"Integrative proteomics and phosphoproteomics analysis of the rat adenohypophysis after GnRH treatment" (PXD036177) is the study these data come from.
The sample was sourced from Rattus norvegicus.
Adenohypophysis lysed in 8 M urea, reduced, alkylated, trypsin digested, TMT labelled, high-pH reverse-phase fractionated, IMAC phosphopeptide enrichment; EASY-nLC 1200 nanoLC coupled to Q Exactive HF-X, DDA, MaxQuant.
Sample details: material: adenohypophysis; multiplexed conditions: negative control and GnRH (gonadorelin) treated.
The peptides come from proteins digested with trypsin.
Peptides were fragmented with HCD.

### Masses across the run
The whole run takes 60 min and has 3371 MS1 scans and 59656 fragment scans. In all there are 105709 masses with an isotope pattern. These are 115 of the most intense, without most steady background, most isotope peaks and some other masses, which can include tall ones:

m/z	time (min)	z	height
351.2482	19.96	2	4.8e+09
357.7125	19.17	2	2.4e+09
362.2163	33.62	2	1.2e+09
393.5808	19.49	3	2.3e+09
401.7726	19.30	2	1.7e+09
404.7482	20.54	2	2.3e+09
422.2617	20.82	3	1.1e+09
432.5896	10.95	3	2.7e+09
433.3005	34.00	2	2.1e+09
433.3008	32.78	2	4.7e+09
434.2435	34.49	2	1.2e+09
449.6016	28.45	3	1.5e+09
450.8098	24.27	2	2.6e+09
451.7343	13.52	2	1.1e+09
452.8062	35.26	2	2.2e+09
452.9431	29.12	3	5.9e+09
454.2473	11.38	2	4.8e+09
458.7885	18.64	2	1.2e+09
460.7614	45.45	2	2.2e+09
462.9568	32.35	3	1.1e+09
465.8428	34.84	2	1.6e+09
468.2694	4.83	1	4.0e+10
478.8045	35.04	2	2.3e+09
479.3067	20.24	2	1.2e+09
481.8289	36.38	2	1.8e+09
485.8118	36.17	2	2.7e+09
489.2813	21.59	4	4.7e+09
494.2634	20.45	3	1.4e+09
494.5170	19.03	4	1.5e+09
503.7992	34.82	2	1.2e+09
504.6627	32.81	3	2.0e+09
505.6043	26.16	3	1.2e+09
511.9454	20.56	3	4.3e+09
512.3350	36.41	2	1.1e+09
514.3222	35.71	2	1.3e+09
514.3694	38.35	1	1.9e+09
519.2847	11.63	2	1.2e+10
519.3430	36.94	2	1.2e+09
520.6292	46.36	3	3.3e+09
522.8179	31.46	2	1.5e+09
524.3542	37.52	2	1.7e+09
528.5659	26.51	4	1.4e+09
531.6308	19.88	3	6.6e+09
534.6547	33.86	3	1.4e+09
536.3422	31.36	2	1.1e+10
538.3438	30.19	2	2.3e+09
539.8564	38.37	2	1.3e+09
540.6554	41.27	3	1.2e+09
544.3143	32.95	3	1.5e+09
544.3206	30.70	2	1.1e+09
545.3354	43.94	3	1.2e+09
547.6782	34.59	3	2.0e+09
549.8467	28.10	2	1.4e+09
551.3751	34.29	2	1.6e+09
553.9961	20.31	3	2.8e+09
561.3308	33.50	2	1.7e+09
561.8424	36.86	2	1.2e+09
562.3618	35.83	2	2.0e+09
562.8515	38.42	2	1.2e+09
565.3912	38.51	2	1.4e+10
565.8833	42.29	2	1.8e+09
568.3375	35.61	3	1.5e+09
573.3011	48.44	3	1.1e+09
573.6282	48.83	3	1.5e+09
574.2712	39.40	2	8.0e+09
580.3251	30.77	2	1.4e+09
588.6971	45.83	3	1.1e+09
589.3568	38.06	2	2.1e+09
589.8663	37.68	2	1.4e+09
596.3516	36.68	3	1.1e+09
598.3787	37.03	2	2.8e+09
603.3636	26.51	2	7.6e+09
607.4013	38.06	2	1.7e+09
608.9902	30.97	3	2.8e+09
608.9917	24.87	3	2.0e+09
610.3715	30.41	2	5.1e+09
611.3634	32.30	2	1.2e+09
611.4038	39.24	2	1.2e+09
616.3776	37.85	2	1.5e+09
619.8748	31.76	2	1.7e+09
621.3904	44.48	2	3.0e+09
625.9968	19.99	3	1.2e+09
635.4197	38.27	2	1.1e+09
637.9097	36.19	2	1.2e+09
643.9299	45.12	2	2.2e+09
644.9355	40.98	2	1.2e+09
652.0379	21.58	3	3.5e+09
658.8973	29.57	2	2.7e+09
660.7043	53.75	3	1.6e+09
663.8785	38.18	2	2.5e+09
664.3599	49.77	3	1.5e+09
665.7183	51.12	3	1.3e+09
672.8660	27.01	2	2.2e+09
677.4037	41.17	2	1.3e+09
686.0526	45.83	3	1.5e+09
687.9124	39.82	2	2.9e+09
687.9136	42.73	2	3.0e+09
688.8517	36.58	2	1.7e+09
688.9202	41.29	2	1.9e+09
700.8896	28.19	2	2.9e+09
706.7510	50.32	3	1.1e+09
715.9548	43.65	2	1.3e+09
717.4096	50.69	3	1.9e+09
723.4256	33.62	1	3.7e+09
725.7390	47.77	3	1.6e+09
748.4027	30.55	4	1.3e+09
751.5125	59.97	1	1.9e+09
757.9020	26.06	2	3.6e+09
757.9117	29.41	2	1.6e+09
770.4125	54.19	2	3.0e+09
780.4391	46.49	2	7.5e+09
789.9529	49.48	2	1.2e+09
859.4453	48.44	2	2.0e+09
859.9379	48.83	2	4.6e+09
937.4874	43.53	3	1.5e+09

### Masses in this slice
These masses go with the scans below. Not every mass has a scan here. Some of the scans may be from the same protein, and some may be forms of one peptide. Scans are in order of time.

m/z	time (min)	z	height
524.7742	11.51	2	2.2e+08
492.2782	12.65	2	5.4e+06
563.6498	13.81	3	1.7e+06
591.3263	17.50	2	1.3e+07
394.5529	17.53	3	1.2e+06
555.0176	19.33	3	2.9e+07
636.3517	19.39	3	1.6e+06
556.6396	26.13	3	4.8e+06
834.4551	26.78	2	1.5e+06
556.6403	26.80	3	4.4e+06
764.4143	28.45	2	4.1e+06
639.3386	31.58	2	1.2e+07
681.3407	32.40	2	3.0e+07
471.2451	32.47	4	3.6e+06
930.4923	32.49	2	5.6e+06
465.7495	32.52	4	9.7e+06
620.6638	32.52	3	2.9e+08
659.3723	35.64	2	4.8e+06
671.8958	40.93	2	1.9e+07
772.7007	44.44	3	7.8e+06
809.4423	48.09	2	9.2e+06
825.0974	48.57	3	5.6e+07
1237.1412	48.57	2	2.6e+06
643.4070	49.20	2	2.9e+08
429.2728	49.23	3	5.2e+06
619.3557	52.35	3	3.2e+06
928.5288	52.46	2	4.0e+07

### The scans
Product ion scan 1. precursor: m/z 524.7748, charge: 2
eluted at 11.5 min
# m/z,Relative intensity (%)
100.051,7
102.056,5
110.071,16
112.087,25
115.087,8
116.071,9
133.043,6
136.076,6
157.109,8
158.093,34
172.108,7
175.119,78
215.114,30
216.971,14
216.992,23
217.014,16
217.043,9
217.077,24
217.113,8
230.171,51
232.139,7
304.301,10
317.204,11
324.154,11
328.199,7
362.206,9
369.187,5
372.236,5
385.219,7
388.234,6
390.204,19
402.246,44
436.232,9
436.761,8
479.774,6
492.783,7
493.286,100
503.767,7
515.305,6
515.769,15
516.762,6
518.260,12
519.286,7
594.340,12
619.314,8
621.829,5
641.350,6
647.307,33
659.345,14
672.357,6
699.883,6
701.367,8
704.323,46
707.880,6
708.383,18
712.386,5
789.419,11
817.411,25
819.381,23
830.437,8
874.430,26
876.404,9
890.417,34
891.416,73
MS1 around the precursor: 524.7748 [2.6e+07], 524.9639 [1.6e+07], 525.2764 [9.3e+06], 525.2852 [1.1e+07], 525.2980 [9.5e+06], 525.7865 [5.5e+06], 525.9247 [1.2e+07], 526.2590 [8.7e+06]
Candidate peptides: {"[TMT6plex]-C[Carbamidomethyl]QEGLGR": "firm, 99%"}
From: Synaptotagmin-like protein 4 (Sytl4, Q8VHQ7)
Explained peaks:
175.12 → y1
230.17 → cleaved tag
704.32 → b4
402.25 → y4
158.09 → y1-17
647.31 → b3
215.11 → y2-17
874.43 → b6
112.09 → immonium R-17
817.41 → b5
390.20 → b1
515.77 → prec-18^2+
659.35 → y6
518.26 → b2
789.42 → a5
362.21 → a1
619.31 → a3
157.11 → y1-18
385.22 → y4-17
232.14 → y2
328.20 → y3-17
133.04 → immonium C(cam)
102.06 → immonium E

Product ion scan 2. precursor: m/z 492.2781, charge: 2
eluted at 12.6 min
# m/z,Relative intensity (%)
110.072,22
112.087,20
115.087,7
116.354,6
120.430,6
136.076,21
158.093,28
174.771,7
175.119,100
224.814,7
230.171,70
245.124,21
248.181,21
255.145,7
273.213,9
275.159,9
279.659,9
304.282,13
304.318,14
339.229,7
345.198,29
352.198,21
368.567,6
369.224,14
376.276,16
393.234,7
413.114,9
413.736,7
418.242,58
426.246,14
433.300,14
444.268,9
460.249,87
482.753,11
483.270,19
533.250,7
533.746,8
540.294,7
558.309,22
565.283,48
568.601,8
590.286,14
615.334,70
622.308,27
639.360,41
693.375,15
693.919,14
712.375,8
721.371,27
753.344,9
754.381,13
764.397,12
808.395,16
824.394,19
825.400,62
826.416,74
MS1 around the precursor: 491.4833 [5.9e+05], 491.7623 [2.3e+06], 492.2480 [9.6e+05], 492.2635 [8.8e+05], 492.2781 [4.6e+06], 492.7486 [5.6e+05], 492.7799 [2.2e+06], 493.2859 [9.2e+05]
Candidate peptides: {"[TMT6plex]-DVNGPPR": "firm, 99%"}
From: Na(+)/H(+) exchange regulatory cofactor NHE-RF2 (Nherf2, Q920G2)
Explained peaks:
175.12 → y1
230.17 → cleaved tag
615.33 → b4
639.36 → y6
345.20 → b1
158.09 → y1-17
558.31 → b3
352.20 → y3-17
112.09 → immonium R-17
483.27 → prec-18^2+
369.22 → y3
426.25 → y4
444.27 → b2
712.38 → b5
255.15 → y2-17
540.29 → y5

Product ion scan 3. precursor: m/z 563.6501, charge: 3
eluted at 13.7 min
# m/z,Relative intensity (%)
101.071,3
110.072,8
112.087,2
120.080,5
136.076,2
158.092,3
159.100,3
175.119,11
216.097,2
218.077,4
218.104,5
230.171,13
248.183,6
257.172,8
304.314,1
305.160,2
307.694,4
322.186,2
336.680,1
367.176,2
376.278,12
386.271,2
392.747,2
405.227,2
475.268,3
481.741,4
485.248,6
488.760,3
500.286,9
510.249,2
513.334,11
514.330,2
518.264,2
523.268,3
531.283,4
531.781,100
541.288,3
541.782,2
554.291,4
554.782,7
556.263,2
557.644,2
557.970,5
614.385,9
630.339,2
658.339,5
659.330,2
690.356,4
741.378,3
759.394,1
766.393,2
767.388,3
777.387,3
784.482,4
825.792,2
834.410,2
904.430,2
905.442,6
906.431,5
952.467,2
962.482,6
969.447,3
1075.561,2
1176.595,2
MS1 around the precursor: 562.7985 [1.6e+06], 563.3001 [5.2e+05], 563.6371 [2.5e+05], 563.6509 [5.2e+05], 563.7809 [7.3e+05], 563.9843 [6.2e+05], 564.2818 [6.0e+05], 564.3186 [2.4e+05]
Candidate peptides: {"[TMT6plex]-SSASQSQGLTHK[TMT6plex]": "firm, 99%"}
From: Zinc finger FYVE-type containing 19 (Zfyve19, A0A8I6GL48)
Explained peaks:
230.17 → cleaved tag
376.28 → y1
513.33 → y2
500.29 → y7^2+
614.39 → y3
257.17 → y2^2+
110.07 → immonium H
905.44 → b7
962.48 → b8
557.97 → prec-17^3+
307.69 → y3^2+
690.36 → b5
784.48 → y5
777.39 → b6
101.07 → immonium Q
475.27 → b3
392.75 → y5^2+
557.64 → prec-18^3+
1176.60 → b10
1075.56 → b9
759.39 → b6-18

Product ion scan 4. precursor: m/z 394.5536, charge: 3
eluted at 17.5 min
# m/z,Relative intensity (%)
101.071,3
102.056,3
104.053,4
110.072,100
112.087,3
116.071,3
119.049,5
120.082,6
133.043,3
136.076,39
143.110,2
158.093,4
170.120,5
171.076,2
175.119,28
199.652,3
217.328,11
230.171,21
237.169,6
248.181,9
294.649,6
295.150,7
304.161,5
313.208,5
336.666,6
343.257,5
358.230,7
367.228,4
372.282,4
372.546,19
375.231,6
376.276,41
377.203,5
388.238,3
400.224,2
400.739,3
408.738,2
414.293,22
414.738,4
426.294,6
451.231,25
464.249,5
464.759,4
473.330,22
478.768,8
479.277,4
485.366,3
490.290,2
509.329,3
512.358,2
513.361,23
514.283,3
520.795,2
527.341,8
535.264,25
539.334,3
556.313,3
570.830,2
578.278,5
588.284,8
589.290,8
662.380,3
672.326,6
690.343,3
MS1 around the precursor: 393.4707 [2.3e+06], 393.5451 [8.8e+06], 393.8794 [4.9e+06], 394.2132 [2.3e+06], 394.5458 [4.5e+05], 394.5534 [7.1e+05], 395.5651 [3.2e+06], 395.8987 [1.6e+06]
Candidate peptides: {"[TMT6plex]-GM[Oxidation]GSMPK[TMT6plex]": "good, 85%", "none of these": "speculative, 15%"}
From: Coronin (Coro1b, G3V940)
Explained peaks:
376.28 → y1
473.33 → y2
230.17 → cleaved tag
237.17 → y2^2+
578.28 → b4
104.05 → immonium M
514.28 → b4-64

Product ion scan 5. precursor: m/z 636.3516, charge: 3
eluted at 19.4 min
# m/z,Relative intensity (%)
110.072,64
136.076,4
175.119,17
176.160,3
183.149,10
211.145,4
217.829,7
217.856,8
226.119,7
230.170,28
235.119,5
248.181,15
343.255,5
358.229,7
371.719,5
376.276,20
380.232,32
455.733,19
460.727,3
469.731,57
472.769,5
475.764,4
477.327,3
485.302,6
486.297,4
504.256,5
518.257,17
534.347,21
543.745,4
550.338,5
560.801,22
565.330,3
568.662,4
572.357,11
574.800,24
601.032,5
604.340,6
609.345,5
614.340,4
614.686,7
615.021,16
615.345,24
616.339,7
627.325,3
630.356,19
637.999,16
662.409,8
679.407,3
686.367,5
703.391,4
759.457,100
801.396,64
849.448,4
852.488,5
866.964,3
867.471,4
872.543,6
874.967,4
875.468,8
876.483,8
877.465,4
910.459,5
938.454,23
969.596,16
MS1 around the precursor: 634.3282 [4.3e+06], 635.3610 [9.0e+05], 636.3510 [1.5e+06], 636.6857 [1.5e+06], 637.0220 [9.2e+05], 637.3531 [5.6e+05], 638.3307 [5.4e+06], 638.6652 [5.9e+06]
Candidate peptides: {"[TMT6plex]-GAGAEADHPLPQGTK[TMT6plex]": "firm, 99%"}
From: DNA replication complex GINS protein PSF3 (Gins3, A6JY01)
Explained peaks:
759.46 → y5
110.07 → immonium H
801.40 → b7
469.73 → b8^2+
380.23 → y5^2+
230.17 → cleaved tag
574.80 → b10^2+
938.45 → b8
534.35 → y3
376.28 → y1
518.26 → b9^2+
969.60 → y7
183.15 → internal PL-28
662.41 → y4
226.12 → internal PQ
358.23 → b2
872.54 → y6
485.30 → y7^2+
910.46 → a8
686.37 → b6
235.12 → internal HP
371.72 → y5-17^2+
211.15 → internal PL
477.33 → y2
460.73 → b8-18^2+

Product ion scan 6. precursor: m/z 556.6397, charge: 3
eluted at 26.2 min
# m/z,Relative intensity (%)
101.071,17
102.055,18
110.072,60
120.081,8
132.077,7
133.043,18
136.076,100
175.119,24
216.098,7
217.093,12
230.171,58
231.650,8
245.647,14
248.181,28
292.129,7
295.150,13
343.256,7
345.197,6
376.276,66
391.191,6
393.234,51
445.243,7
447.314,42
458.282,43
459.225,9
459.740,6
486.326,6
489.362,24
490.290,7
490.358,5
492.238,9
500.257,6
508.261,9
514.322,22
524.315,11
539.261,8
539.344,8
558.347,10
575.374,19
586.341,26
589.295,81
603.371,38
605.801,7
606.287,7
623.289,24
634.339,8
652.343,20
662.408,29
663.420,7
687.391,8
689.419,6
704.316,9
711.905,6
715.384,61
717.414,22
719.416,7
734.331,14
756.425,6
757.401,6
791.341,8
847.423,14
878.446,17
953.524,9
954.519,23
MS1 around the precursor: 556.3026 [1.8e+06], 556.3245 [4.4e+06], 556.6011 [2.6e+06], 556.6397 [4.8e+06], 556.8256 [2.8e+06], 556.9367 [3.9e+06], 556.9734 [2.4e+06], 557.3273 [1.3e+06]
Candidate peptides: {"[TMT6plex]-DLQQ[Deamidated]YQSQAK[TMT6plex]": "firm, 98%"}
From: Vesicle-trafficking protein SEC22b (Sec22b, Q4KM74)
Explained peaks:
136.08 → immonium Y
376.28 → y1
715.38 → b4
230.17 → cleaved tag
458.28 → b2
447.31 → y2
662.41 → y4
586.34 → b3
575.37 → y3
878.45 → b5
101.07 → immonium Q
558.35 → a3
953.52 → y6
687.39 → a4
345.20 → b1

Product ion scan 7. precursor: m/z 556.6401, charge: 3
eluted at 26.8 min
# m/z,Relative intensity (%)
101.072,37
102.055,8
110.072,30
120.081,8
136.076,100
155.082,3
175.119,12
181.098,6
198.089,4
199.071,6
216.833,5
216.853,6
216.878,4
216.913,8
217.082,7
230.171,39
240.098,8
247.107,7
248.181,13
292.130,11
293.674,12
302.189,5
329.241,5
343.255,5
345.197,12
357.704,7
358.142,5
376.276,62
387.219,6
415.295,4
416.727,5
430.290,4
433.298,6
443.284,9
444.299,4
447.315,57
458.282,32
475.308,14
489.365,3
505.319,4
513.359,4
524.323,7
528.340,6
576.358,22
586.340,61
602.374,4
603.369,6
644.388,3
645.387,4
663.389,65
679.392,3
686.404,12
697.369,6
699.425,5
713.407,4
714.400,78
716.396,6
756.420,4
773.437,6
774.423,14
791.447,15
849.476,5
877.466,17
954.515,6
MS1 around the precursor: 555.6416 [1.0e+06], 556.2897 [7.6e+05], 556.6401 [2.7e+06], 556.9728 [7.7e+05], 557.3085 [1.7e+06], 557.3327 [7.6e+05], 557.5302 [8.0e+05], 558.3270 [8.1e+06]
The same precursor as scan 6. A modification may sit on another residue here, which would move the fragments between the two sites. Recurring here: that scan's b1, b2, b3, y1 and y2.
Candidate peptides: {"[TMT6plex]-DLQQYQSQ[Deamidated]AK[TMT6plex]": "firm, 99%"}
From: Vesicle-trafficking protein SEC22b (Sec22b, Q4KM74)
Explained peaks:
136.08 → immonium Y
714.40 → b4
663.39 → y4
376.28 → y1
586.34 → b3
447.32 → y2
230.17 → cleaved tag
101.07 → immonium Q
458.28 → b2
576.36 → y3
877.47 → b5
791.45 → y5
774.42 → y5-17
686.40 → a4
345.20 → b1
292.13 → internal QY
217.08 → internal SQ[Deamidated]
199.07 → internal SQ[Deamidated]-18
954.52 → y6
697.37 → b4-17
387.22 → y5-18^2+
773.44 → y5-18
430.29 → a2

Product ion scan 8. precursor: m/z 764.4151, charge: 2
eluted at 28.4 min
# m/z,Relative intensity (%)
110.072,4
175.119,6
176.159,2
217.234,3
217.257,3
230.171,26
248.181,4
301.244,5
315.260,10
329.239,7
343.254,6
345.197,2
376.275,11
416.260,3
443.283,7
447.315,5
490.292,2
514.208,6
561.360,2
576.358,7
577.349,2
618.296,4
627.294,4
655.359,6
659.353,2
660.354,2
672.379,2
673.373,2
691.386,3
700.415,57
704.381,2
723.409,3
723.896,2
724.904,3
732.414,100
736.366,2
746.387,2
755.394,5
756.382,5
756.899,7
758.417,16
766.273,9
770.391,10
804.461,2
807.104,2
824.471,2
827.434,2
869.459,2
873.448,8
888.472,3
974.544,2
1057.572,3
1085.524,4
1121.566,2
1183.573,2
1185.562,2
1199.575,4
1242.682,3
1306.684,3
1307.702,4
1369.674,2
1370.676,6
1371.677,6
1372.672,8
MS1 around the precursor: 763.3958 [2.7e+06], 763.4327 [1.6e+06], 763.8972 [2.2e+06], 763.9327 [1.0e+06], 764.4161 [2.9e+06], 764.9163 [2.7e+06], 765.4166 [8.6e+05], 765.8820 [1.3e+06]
Candidate peptides: {"[TMT6plex]-IM[Oxidation]SM[Oxidation]IDEAK[TMT6plex]": "good, 90%"}
From: Apolipoprotein A-I (Apoa1, P04639)
Explained peaks:
732.41 → prec-64^2+
230.17 → cleaved tag
376.28 → y1
315.26 → a1
576.36 → y3
343.25 → b1
447.32 → y2
888.47 → b6-64
691.39 → y4
1121.57 → y8-64
673.37 → y4-18
1185.56 → y8
804.46 → y5
490.29 → b2
974.54 → y7-64

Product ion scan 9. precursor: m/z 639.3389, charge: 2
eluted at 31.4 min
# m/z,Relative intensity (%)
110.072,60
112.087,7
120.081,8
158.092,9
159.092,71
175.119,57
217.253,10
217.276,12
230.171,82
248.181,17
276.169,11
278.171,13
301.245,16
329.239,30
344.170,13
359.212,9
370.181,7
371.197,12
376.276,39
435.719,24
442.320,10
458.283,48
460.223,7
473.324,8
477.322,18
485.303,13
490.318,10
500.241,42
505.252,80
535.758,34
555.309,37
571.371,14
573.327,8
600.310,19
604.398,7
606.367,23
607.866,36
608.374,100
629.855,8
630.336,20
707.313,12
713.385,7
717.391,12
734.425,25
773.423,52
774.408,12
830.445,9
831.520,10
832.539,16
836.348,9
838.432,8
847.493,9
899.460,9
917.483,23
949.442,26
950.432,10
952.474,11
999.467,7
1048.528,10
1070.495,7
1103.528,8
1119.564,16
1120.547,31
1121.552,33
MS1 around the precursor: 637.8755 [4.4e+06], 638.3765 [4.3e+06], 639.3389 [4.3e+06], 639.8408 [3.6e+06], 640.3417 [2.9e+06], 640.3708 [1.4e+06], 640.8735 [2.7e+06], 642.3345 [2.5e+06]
Candidate peptides: {"[TMT6plex]-VLESN[Deamidated]GSWR": "firm, 99%"}
From: Synaptotagmin-like protein 4 (Sytl4, Q8VHQ7)
Explained peaks:
230.17 → cleaved tag
505.25 → y4
159.09 → immonium W
175.12 → y1
773.42 → b5
329.24 → b1
949.44 → y8
917.48 → b7
630.34 → prec-18^2+
301.25 → a1
571.37 → b3
344.17 → y2-17
707.31 → y6
442.32 → b2
836.35 → y7
899.46 → b7-18
158.09 → y1-17
830.45 → b6
112.09 → immonium R-17

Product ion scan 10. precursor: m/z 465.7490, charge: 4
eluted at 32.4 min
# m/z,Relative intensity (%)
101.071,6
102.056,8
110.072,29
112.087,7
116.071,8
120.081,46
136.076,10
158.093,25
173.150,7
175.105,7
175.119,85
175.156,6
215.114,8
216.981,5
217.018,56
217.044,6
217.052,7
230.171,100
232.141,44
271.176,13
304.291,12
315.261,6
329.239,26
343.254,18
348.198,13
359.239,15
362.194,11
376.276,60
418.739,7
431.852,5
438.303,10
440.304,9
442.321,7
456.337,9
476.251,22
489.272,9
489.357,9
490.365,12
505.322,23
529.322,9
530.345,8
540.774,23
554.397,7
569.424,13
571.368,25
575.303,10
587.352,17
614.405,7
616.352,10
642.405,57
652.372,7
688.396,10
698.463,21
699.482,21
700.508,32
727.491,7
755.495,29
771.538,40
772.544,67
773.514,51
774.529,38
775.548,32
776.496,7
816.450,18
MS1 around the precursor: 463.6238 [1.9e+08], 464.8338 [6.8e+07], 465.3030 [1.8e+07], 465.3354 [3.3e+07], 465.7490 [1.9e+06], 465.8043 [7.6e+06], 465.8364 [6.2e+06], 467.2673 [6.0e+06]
Candidate peptides: {"[TMT6plex]-MQPHLDEFQEK[TMT6plex]": "firm, 99%"}
From: Apolipoprotein A-I (Apoa1, P04639)
Explained peaks:
230.17 → cleaved tag
376.28 → y1
120.08 → immonium F
110.07 → immonium H
540.77 → b7^2+
505.32 → y2
476.25 → b6^2+
362.19 → b4^2+
616.35 → y3-17
489.27 → b2
102.06 → immonium E
418.74 → b5^2+
101.07 → immonium Q

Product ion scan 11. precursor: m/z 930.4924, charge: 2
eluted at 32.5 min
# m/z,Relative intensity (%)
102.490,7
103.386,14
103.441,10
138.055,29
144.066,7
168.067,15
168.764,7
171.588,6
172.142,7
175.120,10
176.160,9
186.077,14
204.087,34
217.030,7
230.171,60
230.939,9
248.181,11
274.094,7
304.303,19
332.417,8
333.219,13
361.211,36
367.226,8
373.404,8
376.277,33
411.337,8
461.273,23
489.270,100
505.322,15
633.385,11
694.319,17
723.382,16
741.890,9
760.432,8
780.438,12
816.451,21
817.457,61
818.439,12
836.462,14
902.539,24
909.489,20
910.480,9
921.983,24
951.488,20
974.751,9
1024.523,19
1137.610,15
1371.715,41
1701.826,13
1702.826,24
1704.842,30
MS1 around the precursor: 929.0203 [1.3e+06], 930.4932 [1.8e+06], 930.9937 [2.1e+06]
Same neutral mass as scan 10, at another charge and at about the same time. Recurring here: scan 10's b2, y1 and y2.
Candidate peptides: {"[TMT6plex]-MQPHLDEFQEK[TMT6plex]": "firm, 99%"}
From: Apolipoprotein A-I (Apoa1, P04639)
Explained peaks:
489.27 → b2
230.17 → cleaved tag
1371.72 → y9
361.21 → b1
376.28 → y1
921.98 → prec-17^2+
461.27 → a2
909.49 → y5
951.49 → b6
1024.52 → y6
723.38 → b4
1137.61 → y7
505.32 → y2
836.46 → b5
333.22 → a1
818.44 → b5-18
780.44 → y4
633.39 → y3

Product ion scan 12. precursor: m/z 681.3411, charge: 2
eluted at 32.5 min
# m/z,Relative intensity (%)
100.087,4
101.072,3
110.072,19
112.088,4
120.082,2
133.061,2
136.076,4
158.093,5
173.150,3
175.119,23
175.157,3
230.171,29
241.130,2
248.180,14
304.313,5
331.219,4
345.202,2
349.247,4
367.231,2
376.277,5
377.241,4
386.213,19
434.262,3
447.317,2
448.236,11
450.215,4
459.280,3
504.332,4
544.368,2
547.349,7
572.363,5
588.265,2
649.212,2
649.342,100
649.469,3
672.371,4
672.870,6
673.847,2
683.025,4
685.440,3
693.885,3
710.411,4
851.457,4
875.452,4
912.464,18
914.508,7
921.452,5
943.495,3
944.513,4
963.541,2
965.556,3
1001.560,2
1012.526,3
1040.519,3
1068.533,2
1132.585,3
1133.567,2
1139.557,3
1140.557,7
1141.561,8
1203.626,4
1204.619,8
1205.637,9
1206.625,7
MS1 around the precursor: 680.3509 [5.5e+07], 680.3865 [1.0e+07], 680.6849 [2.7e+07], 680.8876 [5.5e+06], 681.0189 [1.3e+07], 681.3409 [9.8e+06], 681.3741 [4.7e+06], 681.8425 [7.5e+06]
Candidate peptides: {"[TMT6plex]-FGLYSDQM[Oxidation]R": "firm, 99%"}
From: Apolipoprotein A-I (Apoa1, P04639)
Explained peaks:
649.34 → prec-64^2+
230.17 → cleaved tag
175.12 → y1
386.21 → y3-64
912.46 → b6
547.35 → b3
921.45 → y8-64
158.09 → y1-17
136.08 → immonium Y
377.24 → b1
450.22 → y3
710.41 → b4
112.09 → immonium R-17
349.25 → a1
434.26 → b2
101.07 → immonium Q
120.08 → immonium F

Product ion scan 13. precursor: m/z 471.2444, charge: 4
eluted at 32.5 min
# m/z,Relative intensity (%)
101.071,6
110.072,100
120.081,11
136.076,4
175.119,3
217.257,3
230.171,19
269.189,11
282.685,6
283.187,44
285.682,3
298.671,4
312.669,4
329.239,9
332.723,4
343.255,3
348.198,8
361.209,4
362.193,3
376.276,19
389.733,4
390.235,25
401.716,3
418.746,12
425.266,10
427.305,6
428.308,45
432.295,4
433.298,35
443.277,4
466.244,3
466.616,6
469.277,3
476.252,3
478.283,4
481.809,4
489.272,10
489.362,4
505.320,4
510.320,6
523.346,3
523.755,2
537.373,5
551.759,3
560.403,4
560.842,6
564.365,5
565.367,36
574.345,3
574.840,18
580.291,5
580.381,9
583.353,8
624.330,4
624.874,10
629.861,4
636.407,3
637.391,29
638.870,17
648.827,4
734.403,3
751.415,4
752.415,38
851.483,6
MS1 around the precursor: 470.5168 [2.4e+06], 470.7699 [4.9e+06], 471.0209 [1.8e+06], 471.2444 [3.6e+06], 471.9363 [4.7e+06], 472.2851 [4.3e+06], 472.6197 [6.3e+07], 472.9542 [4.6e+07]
Relative to scan 11, the neutral mass is about 21.98 Da heavier. The peaks in common include scan 11's b1, b2, y1 and y2.
Candidate peptides: {"[TMT6plex]-MQPHLDEFQEK[TMT6plex] plus a sodium ion in place of a proton (+21.982 Da), site not determined": "fair, 75%", "none of these": "speculative, 25%"}
From: Apolipoprotein A-I (Apoa1, P04639), if the peptide is right
Explained peaks:
110.07 → immonium H
376.28 → y1
230.17 → cleaved tag
120.08 → immonium F
489.27 → b2
101.07 → immonium Q
580.29 → y7^2+
505.32 → y2
648.83 → y8^2+
361.21 → b1
362.19 → b4^2+
476.25 → b6^2+
551.76 → b7^2+
466.24 → y5^2+
523.76 → y6^2+

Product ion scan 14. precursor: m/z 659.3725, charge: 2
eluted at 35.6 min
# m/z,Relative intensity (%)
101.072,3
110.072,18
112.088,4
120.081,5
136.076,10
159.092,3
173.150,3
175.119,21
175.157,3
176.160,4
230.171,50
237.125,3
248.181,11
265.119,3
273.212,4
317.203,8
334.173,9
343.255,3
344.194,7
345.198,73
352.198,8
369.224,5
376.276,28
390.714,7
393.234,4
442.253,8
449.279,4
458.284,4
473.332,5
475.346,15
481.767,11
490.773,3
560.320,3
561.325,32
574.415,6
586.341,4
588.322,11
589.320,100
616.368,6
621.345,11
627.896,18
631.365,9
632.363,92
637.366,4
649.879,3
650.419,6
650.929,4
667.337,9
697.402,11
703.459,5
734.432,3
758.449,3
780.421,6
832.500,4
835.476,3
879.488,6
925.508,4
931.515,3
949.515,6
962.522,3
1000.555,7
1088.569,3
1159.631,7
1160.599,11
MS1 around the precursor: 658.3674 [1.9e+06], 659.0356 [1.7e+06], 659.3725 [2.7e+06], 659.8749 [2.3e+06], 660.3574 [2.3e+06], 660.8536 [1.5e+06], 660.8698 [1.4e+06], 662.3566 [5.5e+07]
Candidate peptides: {"[TMT6plex]-YLDITNPPR": "fair, 75%", "none of these": "speculative, 25%"}
From: NADPH--cytochrome P450 reductase (Por, P00388), if the peptide is right
Explained peaks:
230.17 → cleaved tag
175.12 → y1
697.40 → y6
621.35 → b3
136.08 → immonium Y
352.20 → y3-17
949.52 → b6
369.22 → y3
393.23 → b1
925.51 → y8
112.09 → immonium R-17
835.48 → b5
734.43 → b4
931.52 → b6-18

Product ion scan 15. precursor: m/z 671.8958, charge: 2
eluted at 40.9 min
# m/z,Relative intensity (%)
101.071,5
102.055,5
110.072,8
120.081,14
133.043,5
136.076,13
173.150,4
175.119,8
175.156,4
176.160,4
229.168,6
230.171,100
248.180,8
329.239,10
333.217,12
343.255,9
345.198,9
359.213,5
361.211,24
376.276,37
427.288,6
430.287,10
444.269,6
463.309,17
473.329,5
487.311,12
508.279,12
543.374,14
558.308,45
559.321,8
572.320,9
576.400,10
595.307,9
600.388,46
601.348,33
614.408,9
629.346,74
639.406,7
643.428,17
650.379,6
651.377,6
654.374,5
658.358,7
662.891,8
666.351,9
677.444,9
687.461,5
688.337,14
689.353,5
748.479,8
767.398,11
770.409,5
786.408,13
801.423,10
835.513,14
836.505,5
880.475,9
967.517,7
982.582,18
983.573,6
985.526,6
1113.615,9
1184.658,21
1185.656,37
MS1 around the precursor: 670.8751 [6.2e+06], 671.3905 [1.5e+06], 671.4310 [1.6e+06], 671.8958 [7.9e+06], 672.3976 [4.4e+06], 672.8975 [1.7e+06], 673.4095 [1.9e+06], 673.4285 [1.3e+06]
Candidate peptides: {"[TMT6plex]-MFSATLSK[TMT6plex]": "firm, 99%"}
From: Spliceosome RNA helicase Ddx39b (Ddx39b, Q63413) (or a close relative)
Explained peaks:
230.17 → cleaved tag
376.28 → y1
361.21 → b1
982.58 → y7
463.31 → y2
835.51 → y6
120.08 → immonium F
508.28 → b2
333.22 → a1
767.40 → b5
576.40 → y3
595.31 → b3
677.44 → y4
880.48 → b6
666.35 → b4
662.89 → prec-18^2+
748.48 → y5
967.52 → b7

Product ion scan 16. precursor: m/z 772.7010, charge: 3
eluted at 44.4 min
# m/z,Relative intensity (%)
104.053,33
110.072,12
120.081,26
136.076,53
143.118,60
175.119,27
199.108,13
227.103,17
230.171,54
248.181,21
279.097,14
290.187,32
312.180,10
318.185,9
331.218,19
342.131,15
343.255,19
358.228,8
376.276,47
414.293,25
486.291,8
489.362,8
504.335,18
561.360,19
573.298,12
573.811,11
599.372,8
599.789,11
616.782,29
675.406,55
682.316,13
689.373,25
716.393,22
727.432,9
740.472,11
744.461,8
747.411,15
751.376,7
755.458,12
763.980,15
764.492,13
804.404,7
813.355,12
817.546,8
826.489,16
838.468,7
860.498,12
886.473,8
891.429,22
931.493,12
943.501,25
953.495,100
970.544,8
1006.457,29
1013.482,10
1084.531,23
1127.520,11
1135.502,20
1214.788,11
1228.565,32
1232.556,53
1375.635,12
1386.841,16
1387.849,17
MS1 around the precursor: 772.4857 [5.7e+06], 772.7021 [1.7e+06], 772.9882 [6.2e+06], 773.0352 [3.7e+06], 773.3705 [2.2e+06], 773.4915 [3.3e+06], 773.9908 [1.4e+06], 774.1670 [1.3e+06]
Candidate peptides: {"[TMT6plex]-IAFNYDMPEDSDTYLHR": "firm, 99%"}
From: Spliceosome RNA helicase Ddx39b (Ddx39b, Q63413)
Explained peaks:
953.50 → b6
675.41 → b4
230.17 → cleaved tag
1232.56 → y10
136.08 → immonium Y
104.05 → immonium M
616.78 → y10^2+
1006.46 → y8
175.12 → y1
120.08 → immonium F
689.37 → y5
414.29 → b2
1084.53 → b7
891.43 → y7
1135.50 → y9
561.36 → b3
343.26 → b1
227.10 → internal PE
342.13 → internal PED
279.10 → internal YD
199.11 → internal PE-28
110.07 → immonium H
312.18 → y2
804.40 → y6
838.47 → b5

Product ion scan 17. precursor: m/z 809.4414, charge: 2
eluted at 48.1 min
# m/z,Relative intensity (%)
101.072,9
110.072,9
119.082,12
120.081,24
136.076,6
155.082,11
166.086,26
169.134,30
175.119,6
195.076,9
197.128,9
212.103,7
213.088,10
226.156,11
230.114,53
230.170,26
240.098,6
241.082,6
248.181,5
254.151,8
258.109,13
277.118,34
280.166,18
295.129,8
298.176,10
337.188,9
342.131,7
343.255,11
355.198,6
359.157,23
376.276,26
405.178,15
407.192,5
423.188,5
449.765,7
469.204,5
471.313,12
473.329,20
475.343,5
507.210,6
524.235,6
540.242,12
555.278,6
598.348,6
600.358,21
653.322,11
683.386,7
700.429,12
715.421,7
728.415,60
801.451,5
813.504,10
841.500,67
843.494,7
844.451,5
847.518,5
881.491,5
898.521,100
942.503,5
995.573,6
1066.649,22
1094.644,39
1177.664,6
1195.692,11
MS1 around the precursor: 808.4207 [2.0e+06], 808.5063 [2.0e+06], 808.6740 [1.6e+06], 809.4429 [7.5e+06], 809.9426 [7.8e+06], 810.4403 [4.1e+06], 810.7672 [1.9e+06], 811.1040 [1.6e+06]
Candidate peptides: {"[TMT6plex]-LQEQLGPVTQEF": "firm, 99%"}
From: Apolipoprotein A-I (Apoa1, P04639)
Explained peaks:
898.52 → b6
841.50 → b5
728.42 → b4
230.11 → internal TQ
1094.64 → b8
277.12 → y2-18
169.13 → internal PV-28
166.09 → y1
230.17 → cleaved tag
120.08 → immonium F
359.16 → internal TQE
1066.65 → a8
600.36 → b3
280.17 → internal PVT-18
405.18 → y3-18
258.11 → internal QE
471.31 → b2
1195.69 → b9
155.08 → internal GP
343.26 → b1
298.18 → internal PVT
813.50 → a5
101.07 → immonium Q
197.13 → internal PV
295.13 → y2
254.15 → internal GPV
212.10 → internal TQ-18
507.21 → y4-17
240.10 → internal QE-18
524.24 → y4
995.57 → b7
555.28 → internal PVTQE
355.20 → internal GPVT
881.49 → b6-17
423.19 → y3

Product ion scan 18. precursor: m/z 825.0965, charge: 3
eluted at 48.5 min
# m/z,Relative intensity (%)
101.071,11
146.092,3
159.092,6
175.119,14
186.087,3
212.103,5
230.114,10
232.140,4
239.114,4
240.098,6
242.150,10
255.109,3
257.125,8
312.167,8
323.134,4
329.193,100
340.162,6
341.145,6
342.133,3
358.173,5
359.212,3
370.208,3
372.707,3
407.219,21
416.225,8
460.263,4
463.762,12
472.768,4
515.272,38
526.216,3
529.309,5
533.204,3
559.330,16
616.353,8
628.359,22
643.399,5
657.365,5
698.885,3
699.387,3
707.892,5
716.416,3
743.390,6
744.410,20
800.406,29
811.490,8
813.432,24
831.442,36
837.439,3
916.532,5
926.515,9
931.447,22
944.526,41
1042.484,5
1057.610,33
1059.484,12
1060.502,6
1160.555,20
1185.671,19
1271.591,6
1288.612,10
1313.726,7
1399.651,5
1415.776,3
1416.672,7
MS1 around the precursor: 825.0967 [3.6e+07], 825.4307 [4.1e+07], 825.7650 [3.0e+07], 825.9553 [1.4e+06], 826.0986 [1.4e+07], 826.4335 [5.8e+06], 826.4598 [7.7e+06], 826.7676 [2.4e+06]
Candidate peptides: {"[TMT6plex]-ETVGQSLLQQTQMGDIWPGR": "firm, 99%"}
From: Synaptotagmin-like protein 4 (Sytl4, Q8VHQ7)
Explained peaks:
329.19 → y3
944.53 → b7
515.27 → y4
831.44 → b6
1057.61 → b8
800.41 → y7
813.43 → b6-18
628.36 → y5
931.45 → y8
1160.56 → y10
744.41 → b5
1185.67 → b9
559.33 → b3
175.12 → y1
101.07 → immonium Q
230.11 → internal QT
1288.61 → y11
242.15 → internal LQ
926.52 → b7-18
312.17 → y3-17
257.13 → internal QQ
616.35 → b4
1313.73 → b10
1416.67 → y12
340.16 → internal QQT-18
1271.59 → y11-17
159.09 → immonium W
743.39 → y6
1399.65 → y12-17
1042.48 → y9-17
358.17 → internal QQT
916.53 → a7
212.10 → internal QT-18
232.14 → y2
460.26 → b2
716.42 → a5
186.09 → internal GQ
359.21 → b1
370.21 → internal LQQ

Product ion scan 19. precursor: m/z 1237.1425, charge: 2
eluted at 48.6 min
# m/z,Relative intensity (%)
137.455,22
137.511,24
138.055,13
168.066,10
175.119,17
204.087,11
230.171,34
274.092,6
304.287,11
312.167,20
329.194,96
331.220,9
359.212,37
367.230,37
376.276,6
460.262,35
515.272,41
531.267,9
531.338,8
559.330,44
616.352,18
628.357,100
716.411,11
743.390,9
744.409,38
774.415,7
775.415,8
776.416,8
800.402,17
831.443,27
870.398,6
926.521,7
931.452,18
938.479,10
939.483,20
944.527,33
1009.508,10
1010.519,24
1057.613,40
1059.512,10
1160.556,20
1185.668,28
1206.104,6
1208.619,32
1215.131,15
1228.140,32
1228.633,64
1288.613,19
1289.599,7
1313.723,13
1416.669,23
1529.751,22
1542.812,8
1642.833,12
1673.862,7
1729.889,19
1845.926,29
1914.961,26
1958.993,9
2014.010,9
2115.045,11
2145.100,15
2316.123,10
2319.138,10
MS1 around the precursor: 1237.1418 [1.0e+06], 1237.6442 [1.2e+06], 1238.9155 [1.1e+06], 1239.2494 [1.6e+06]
Same neutral mass as scan 18, at another charge and at about the same time. The peaks in common include scan 18's y4, y5, y6, y7, y8, y10, y11 and y12.
Candidate peptides: {"[TMT6plex]-ETVGQSLLQQTQMGDIWPGR": "firm, 99%"}
From: Synaptotagmin-like protein 4 (Sytl4, Q8VHQ7)
Explained peaks:
628.36 → y5
329.19 → y3
1228.63 → prec-17^2+
559.33 → b3
515.27 → y4
1057.61 → b8
744.41 → b5
359.21 → b1
460.26 → b2
230.17 → cleaved tag
944.53 → b7
1228.14 → prec-18^2+
1845.93 → b15
1185.67 → b9
831.44 → b6
1914.96 → y17
1416.67 → y12
1529.75 → y13
1160.56 → y10
312.17 → y3-17
1729.89 → y15
1288.61 → y11
931.45 → y8
616.35 → b4
800.40 → y7
175.12 → y1
2145.10 → b17
1313.72 → b10
1642.83 → y14
2115.05 → y19
716.41 → a5
1059.51 → y9
331.22 → a1
1958.99 → b16
2014.01 → y18
743.39 → y6
1542.81 → b12
531.34 → a3
926.52 → b7-18
1673.86 → b13

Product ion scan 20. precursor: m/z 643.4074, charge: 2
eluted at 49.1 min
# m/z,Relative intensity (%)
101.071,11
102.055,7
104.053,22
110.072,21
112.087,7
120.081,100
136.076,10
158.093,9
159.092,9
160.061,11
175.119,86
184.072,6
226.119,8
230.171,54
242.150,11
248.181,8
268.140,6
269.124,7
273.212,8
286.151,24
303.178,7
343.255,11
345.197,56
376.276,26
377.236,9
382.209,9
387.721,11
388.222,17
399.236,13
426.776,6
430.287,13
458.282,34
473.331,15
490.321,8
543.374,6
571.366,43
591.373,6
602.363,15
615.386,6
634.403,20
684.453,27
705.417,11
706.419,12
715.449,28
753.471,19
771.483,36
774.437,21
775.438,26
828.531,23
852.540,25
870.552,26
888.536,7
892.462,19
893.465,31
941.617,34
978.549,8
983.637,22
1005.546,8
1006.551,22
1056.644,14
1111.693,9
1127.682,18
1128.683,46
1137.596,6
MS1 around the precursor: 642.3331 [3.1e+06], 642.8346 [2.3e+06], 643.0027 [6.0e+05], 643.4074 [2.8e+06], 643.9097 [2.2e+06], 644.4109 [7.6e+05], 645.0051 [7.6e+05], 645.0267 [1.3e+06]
Candidate peptides: {"[TMT6plex]-DLILSVLQR": "firm, 99%"}
From: Synaptotagmin-like protein 4 (Sytl4, Q8VHQ7)
Explained peaks:
175.12 → y1
345.20 → b1
230.17 → cleaved tag
571.37 → b3
771.48 → b5
458.28 → b2
941.62 → y8
715.45 → y6
684.45 → b4
870.55 → b6
852.54 → b6-18
286.15 → y2-17
828.53 → y7
983.64 → b7
634.40 → prec-18^2+
753.47 → b5-18
602.36 → y5
399.24 → y3-17
430.29 → a2
101.07 → immonium Q
242.15 → internal LQ
158.09 → y1-17
1111.69 → b8
112.09 → immonium R-17
303.18 → y2
543.37 → a3

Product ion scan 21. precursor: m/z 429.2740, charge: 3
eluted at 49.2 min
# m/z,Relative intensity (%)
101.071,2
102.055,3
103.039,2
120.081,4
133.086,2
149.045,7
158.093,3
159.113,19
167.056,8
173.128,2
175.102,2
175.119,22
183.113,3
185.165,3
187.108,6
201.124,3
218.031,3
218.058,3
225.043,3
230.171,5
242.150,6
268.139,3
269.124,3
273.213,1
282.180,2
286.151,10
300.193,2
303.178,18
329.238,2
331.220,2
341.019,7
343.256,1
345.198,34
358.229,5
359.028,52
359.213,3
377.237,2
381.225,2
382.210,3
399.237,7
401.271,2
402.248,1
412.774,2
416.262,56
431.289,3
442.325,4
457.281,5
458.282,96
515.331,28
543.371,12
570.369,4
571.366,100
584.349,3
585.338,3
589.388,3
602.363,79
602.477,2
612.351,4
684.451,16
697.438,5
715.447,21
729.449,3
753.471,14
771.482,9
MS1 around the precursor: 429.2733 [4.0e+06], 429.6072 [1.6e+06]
Same neutral mass as scan 20, at another charge and at about the same time. Shared peaks include scan 20's b2, b3, b4, b5, y1, y2, y5 and y6.
Candidate peptides: {"[TMT6plex]-DLILSVLQR": "firm, 99%"}
From: Synaptotagmin-like protein 4 (Sytl4, Q8VHQ7)
Explained peaks:
571.37 → b3
458.28 → b2
602.36 → y5
416.26 → y3
345.20 → b1
515.33 → y4
175.12 → y1
715.45 → y6
159.11 → internal SV-28
303.18 → y2
684.45 → b4
753.47 → b5-18
543.37 → a3
286.15 → y2-17
771.48 → b5
399.24 → y3-17
187.11 → internal SV
242.15 → internal LQ
697.44 → y6-18
358.23 → y6^2+
230.17 → cleaved tag
158.09 → y1-17
584.35 → y5-18
201.12 → internal LS
183.11 → internal LS-18
585.34 → y5-17
173.13 → internal LS-28
300.19 → internal LSV
101.07 → immonium Q
282.18 → internal LSV-18

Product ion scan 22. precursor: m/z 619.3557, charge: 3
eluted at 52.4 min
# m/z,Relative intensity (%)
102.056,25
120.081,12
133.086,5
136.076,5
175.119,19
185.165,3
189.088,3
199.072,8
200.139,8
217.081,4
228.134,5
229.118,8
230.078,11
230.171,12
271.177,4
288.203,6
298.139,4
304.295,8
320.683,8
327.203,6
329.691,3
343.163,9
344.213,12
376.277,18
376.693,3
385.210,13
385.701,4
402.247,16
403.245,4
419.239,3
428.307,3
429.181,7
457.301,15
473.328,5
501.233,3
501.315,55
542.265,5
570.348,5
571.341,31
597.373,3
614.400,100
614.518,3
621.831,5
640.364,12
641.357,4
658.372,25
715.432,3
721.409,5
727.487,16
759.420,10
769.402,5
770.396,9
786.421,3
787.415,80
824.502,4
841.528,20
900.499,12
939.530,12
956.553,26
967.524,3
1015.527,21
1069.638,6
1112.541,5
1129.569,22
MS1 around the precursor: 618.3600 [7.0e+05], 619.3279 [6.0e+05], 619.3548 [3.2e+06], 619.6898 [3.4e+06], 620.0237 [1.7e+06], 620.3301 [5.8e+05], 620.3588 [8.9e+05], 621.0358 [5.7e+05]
Candidate peptides: {"[TMT6plex]-NLNSEIDNILVNLR": "firm, 99%"}
From: Trifunctional enzyme subunit alpha, mitochondrial (Hadha, Q64428)
Explained peaks:
614.40 → y5
787.42 → b5
501.32 → y4
571.34 → b3
956.55 → y8
658.37 → b4
102.06 → immonium E
1129.57 → b8
1015.53 → b7
841.53 → y7
175.12 → y1
402.25 → y3
727.49 → y6
457.30 → b2
344.21 → b1
640.36 → b4-18
939.53 → y8-17
230.17 → cleaved tag
900.50 → b6
230.08 → internal DN
759.42 → a5
343.16 → internal IDN
770.40 → b5-17
229.12 → internal ID
199.07 → internal SE-18
200.14 → internal LN-28
327.20 → internal LVN
1069.64 → y9
288.20 → y2
769.40 → b5-18
228.13 → internal LN
1112.54 → b8-17
271.18 → y2-17
824.50 → y7-17
217.08 → internal SE
189.09 → internal SE-28
597.37 → y5-17

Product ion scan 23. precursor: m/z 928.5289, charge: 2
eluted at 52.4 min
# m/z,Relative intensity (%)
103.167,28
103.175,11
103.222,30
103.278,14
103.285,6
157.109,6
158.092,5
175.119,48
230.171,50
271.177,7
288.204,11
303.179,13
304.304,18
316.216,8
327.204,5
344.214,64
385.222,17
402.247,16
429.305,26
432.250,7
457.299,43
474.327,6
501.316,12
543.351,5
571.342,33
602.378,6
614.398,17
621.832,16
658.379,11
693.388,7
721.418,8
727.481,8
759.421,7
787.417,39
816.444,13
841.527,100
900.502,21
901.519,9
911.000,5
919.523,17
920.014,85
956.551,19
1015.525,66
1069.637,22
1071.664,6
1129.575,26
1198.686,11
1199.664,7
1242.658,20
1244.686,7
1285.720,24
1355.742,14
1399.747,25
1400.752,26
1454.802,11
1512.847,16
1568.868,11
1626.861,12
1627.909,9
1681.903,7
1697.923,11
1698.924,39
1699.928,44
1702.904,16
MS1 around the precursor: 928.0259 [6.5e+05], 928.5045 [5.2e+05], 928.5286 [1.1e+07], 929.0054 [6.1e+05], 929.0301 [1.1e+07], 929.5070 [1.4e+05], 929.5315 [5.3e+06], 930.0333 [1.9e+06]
The same neutral mass as scan 22, in a different charge state and at about the same time. Shared peaks include that scan's y2, y3, y4, y5, y6, y7, y8 and y9.
Candidate peptides: {"[TMT6plex]-NLNSEIDNILVNLR": "firm, 99%"}
From: Trifunctional enzyme subunit alpha, mitochondrial (Hadha, Q64428)
Explained peaks:
841.53 → y7
920.01 → prec-17^2+
1015.53 → b7
344.21 → b1
230.17 → cleaved tag
175.12 → y1
457.30 → b2
787.42 → b5
571.34 → b3
1400.75 → y12 M+1
429.31 → a2
1129.58 → b8
1399.75 → y12
1285.72 → y11
1069.64 → y9
900.50 → b6
1242.66 → b9
956.55 → y8
919.52 → prec-18^2+
385.22 → y3-17
614.40 → y5
402.25 → y3
1512.85 → y13
1355.74 → b10
501.32 → y4
1454.80 → b11
658.38 → b4
1198.69 → y10
288.20 → y2
1568.87 → b12
316.22 → a1
727.48 → y6
759.42 → a5
271.18 → y2-17
157.11 → y1-18
327.20 → internal LVN
543.35 → a3
158.09 → y1-17

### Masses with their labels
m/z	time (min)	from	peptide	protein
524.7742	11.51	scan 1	[TMT6plex]-C[Carbamidomethyl]QEGLGR	Sytl4
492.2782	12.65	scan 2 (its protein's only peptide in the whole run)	[TMT6plex]-DVNGPPR	Nherf2 (rests on one peptide)
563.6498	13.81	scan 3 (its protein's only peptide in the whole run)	[TMT6plex]-SSASQSQGLTHK[TMT6plex]	Zfyve19 (rests on one peptide)
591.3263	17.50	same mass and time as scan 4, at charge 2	[TMT6plex]-GM[Oxidation]GSMPK[TMT6plex]	Coro1b
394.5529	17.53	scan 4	[TMT6plex]-GM[Oxidation]GSMPK[TMT6plex]	Coro1b
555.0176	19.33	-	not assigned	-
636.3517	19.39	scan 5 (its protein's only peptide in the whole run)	[TMT6plex]-GAGAEADHPLPQGTK[TMT6plex]	Gins3 (rests on one peptide)
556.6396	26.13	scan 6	[TMT6plex]-DLQQ[Deamidated]YQSQAK[TMT6plex]	Sec22b
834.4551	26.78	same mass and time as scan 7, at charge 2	[TMT6plex]-DLQQYQSQ[Deamidated]AK[TMT6plex]	Sec22b
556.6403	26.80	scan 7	[TMT6plex]-DLQQYQSQ[Deamidated]AK[TMT6plex]	Sec22b
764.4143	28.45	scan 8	[TMT6plex]-IM[Oxidation]SM[Oxidation]IDEAK[TMT6plex]	Apoa1
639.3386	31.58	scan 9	[TMT6plex]-VLESN[Deamidated]GSWR	Sytl4
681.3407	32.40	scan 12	[TMT6plex]-FGLYSDQM[Oxidation]R	Apoa1
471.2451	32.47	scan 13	[TMT6plex]-MQPHLDEFQEK[TMT6plex] + a sodium ion in place of a proton (+21.982 Da) (site open) (uncertain)	Apoa1, if the peptide is right
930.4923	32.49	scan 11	[TMT6plex]-MQPHLDEFQEK[TMT6plex]	Apoa1
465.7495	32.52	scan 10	[TMT6plex]-MQPHLDEFQEK[TMT6plex]	Apoa1
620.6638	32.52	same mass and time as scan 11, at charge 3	[TMT6plex]-MQPHLDEFQEK[TMT6plex]	Apoa1
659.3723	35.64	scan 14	[TMT6plex]-YLDITNPPR (uncertain)	Por, if the peptide is right
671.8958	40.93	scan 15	[TMT6plex]-MFSATLSK[TMT6plex]	Ddx39b (or a close relative)
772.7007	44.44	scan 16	[TMT6plex]-IAFNYDMPEDSDTYLHR	Ddx39b
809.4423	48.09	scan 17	[TMT6plex]-LQEQLGPVTQEF	Apoa1
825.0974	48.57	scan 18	[TMT6plex]-ETVGQSLLQQTQMGDIWPGR	Sytl4
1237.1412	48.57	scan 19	[TMT6plex]-ETVGQSLLQQTQMGDIWPGR	Sytl4
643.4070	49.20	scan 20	[TMT6plex]-DLILSVLQR	Sytl4
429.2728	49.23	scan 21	[TMT6plex]-DLILSVLQR	Sytl4
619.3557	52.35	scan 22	[TMT6plex]-NLNSEIDNILVNLR	Hadha
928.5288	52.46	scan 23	[TMT6plex]-NLNSEIDNILVNLR	Hadha

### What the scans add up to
- Scans 1, 9, 18, 19, 20 and 21: 4 peptides of Synaptotagmin-like protein 4 (Sytl4, Q8VHQ7). These scans cover residues 16-24, 66-72, 93-101 and 150-169 of its 672 residues.
- Scans 8, 10, 11, 12 and 17: 4 peptides of Apolipoprotein A-I (Apoa1, P04639). These scans cover residues 83-94, 120-130, 182-190 and 246-254 of its 259 residues. Scan 13 may belong here too.
- Scans 15 and 16: 2 peptides of Spliceosome RNA helicase Ddx39b (Ddx39b, Q63413). These scans cover residues 226-233 and 358-374 of its 428 residues. 1 of the peptides could also come from a close relative.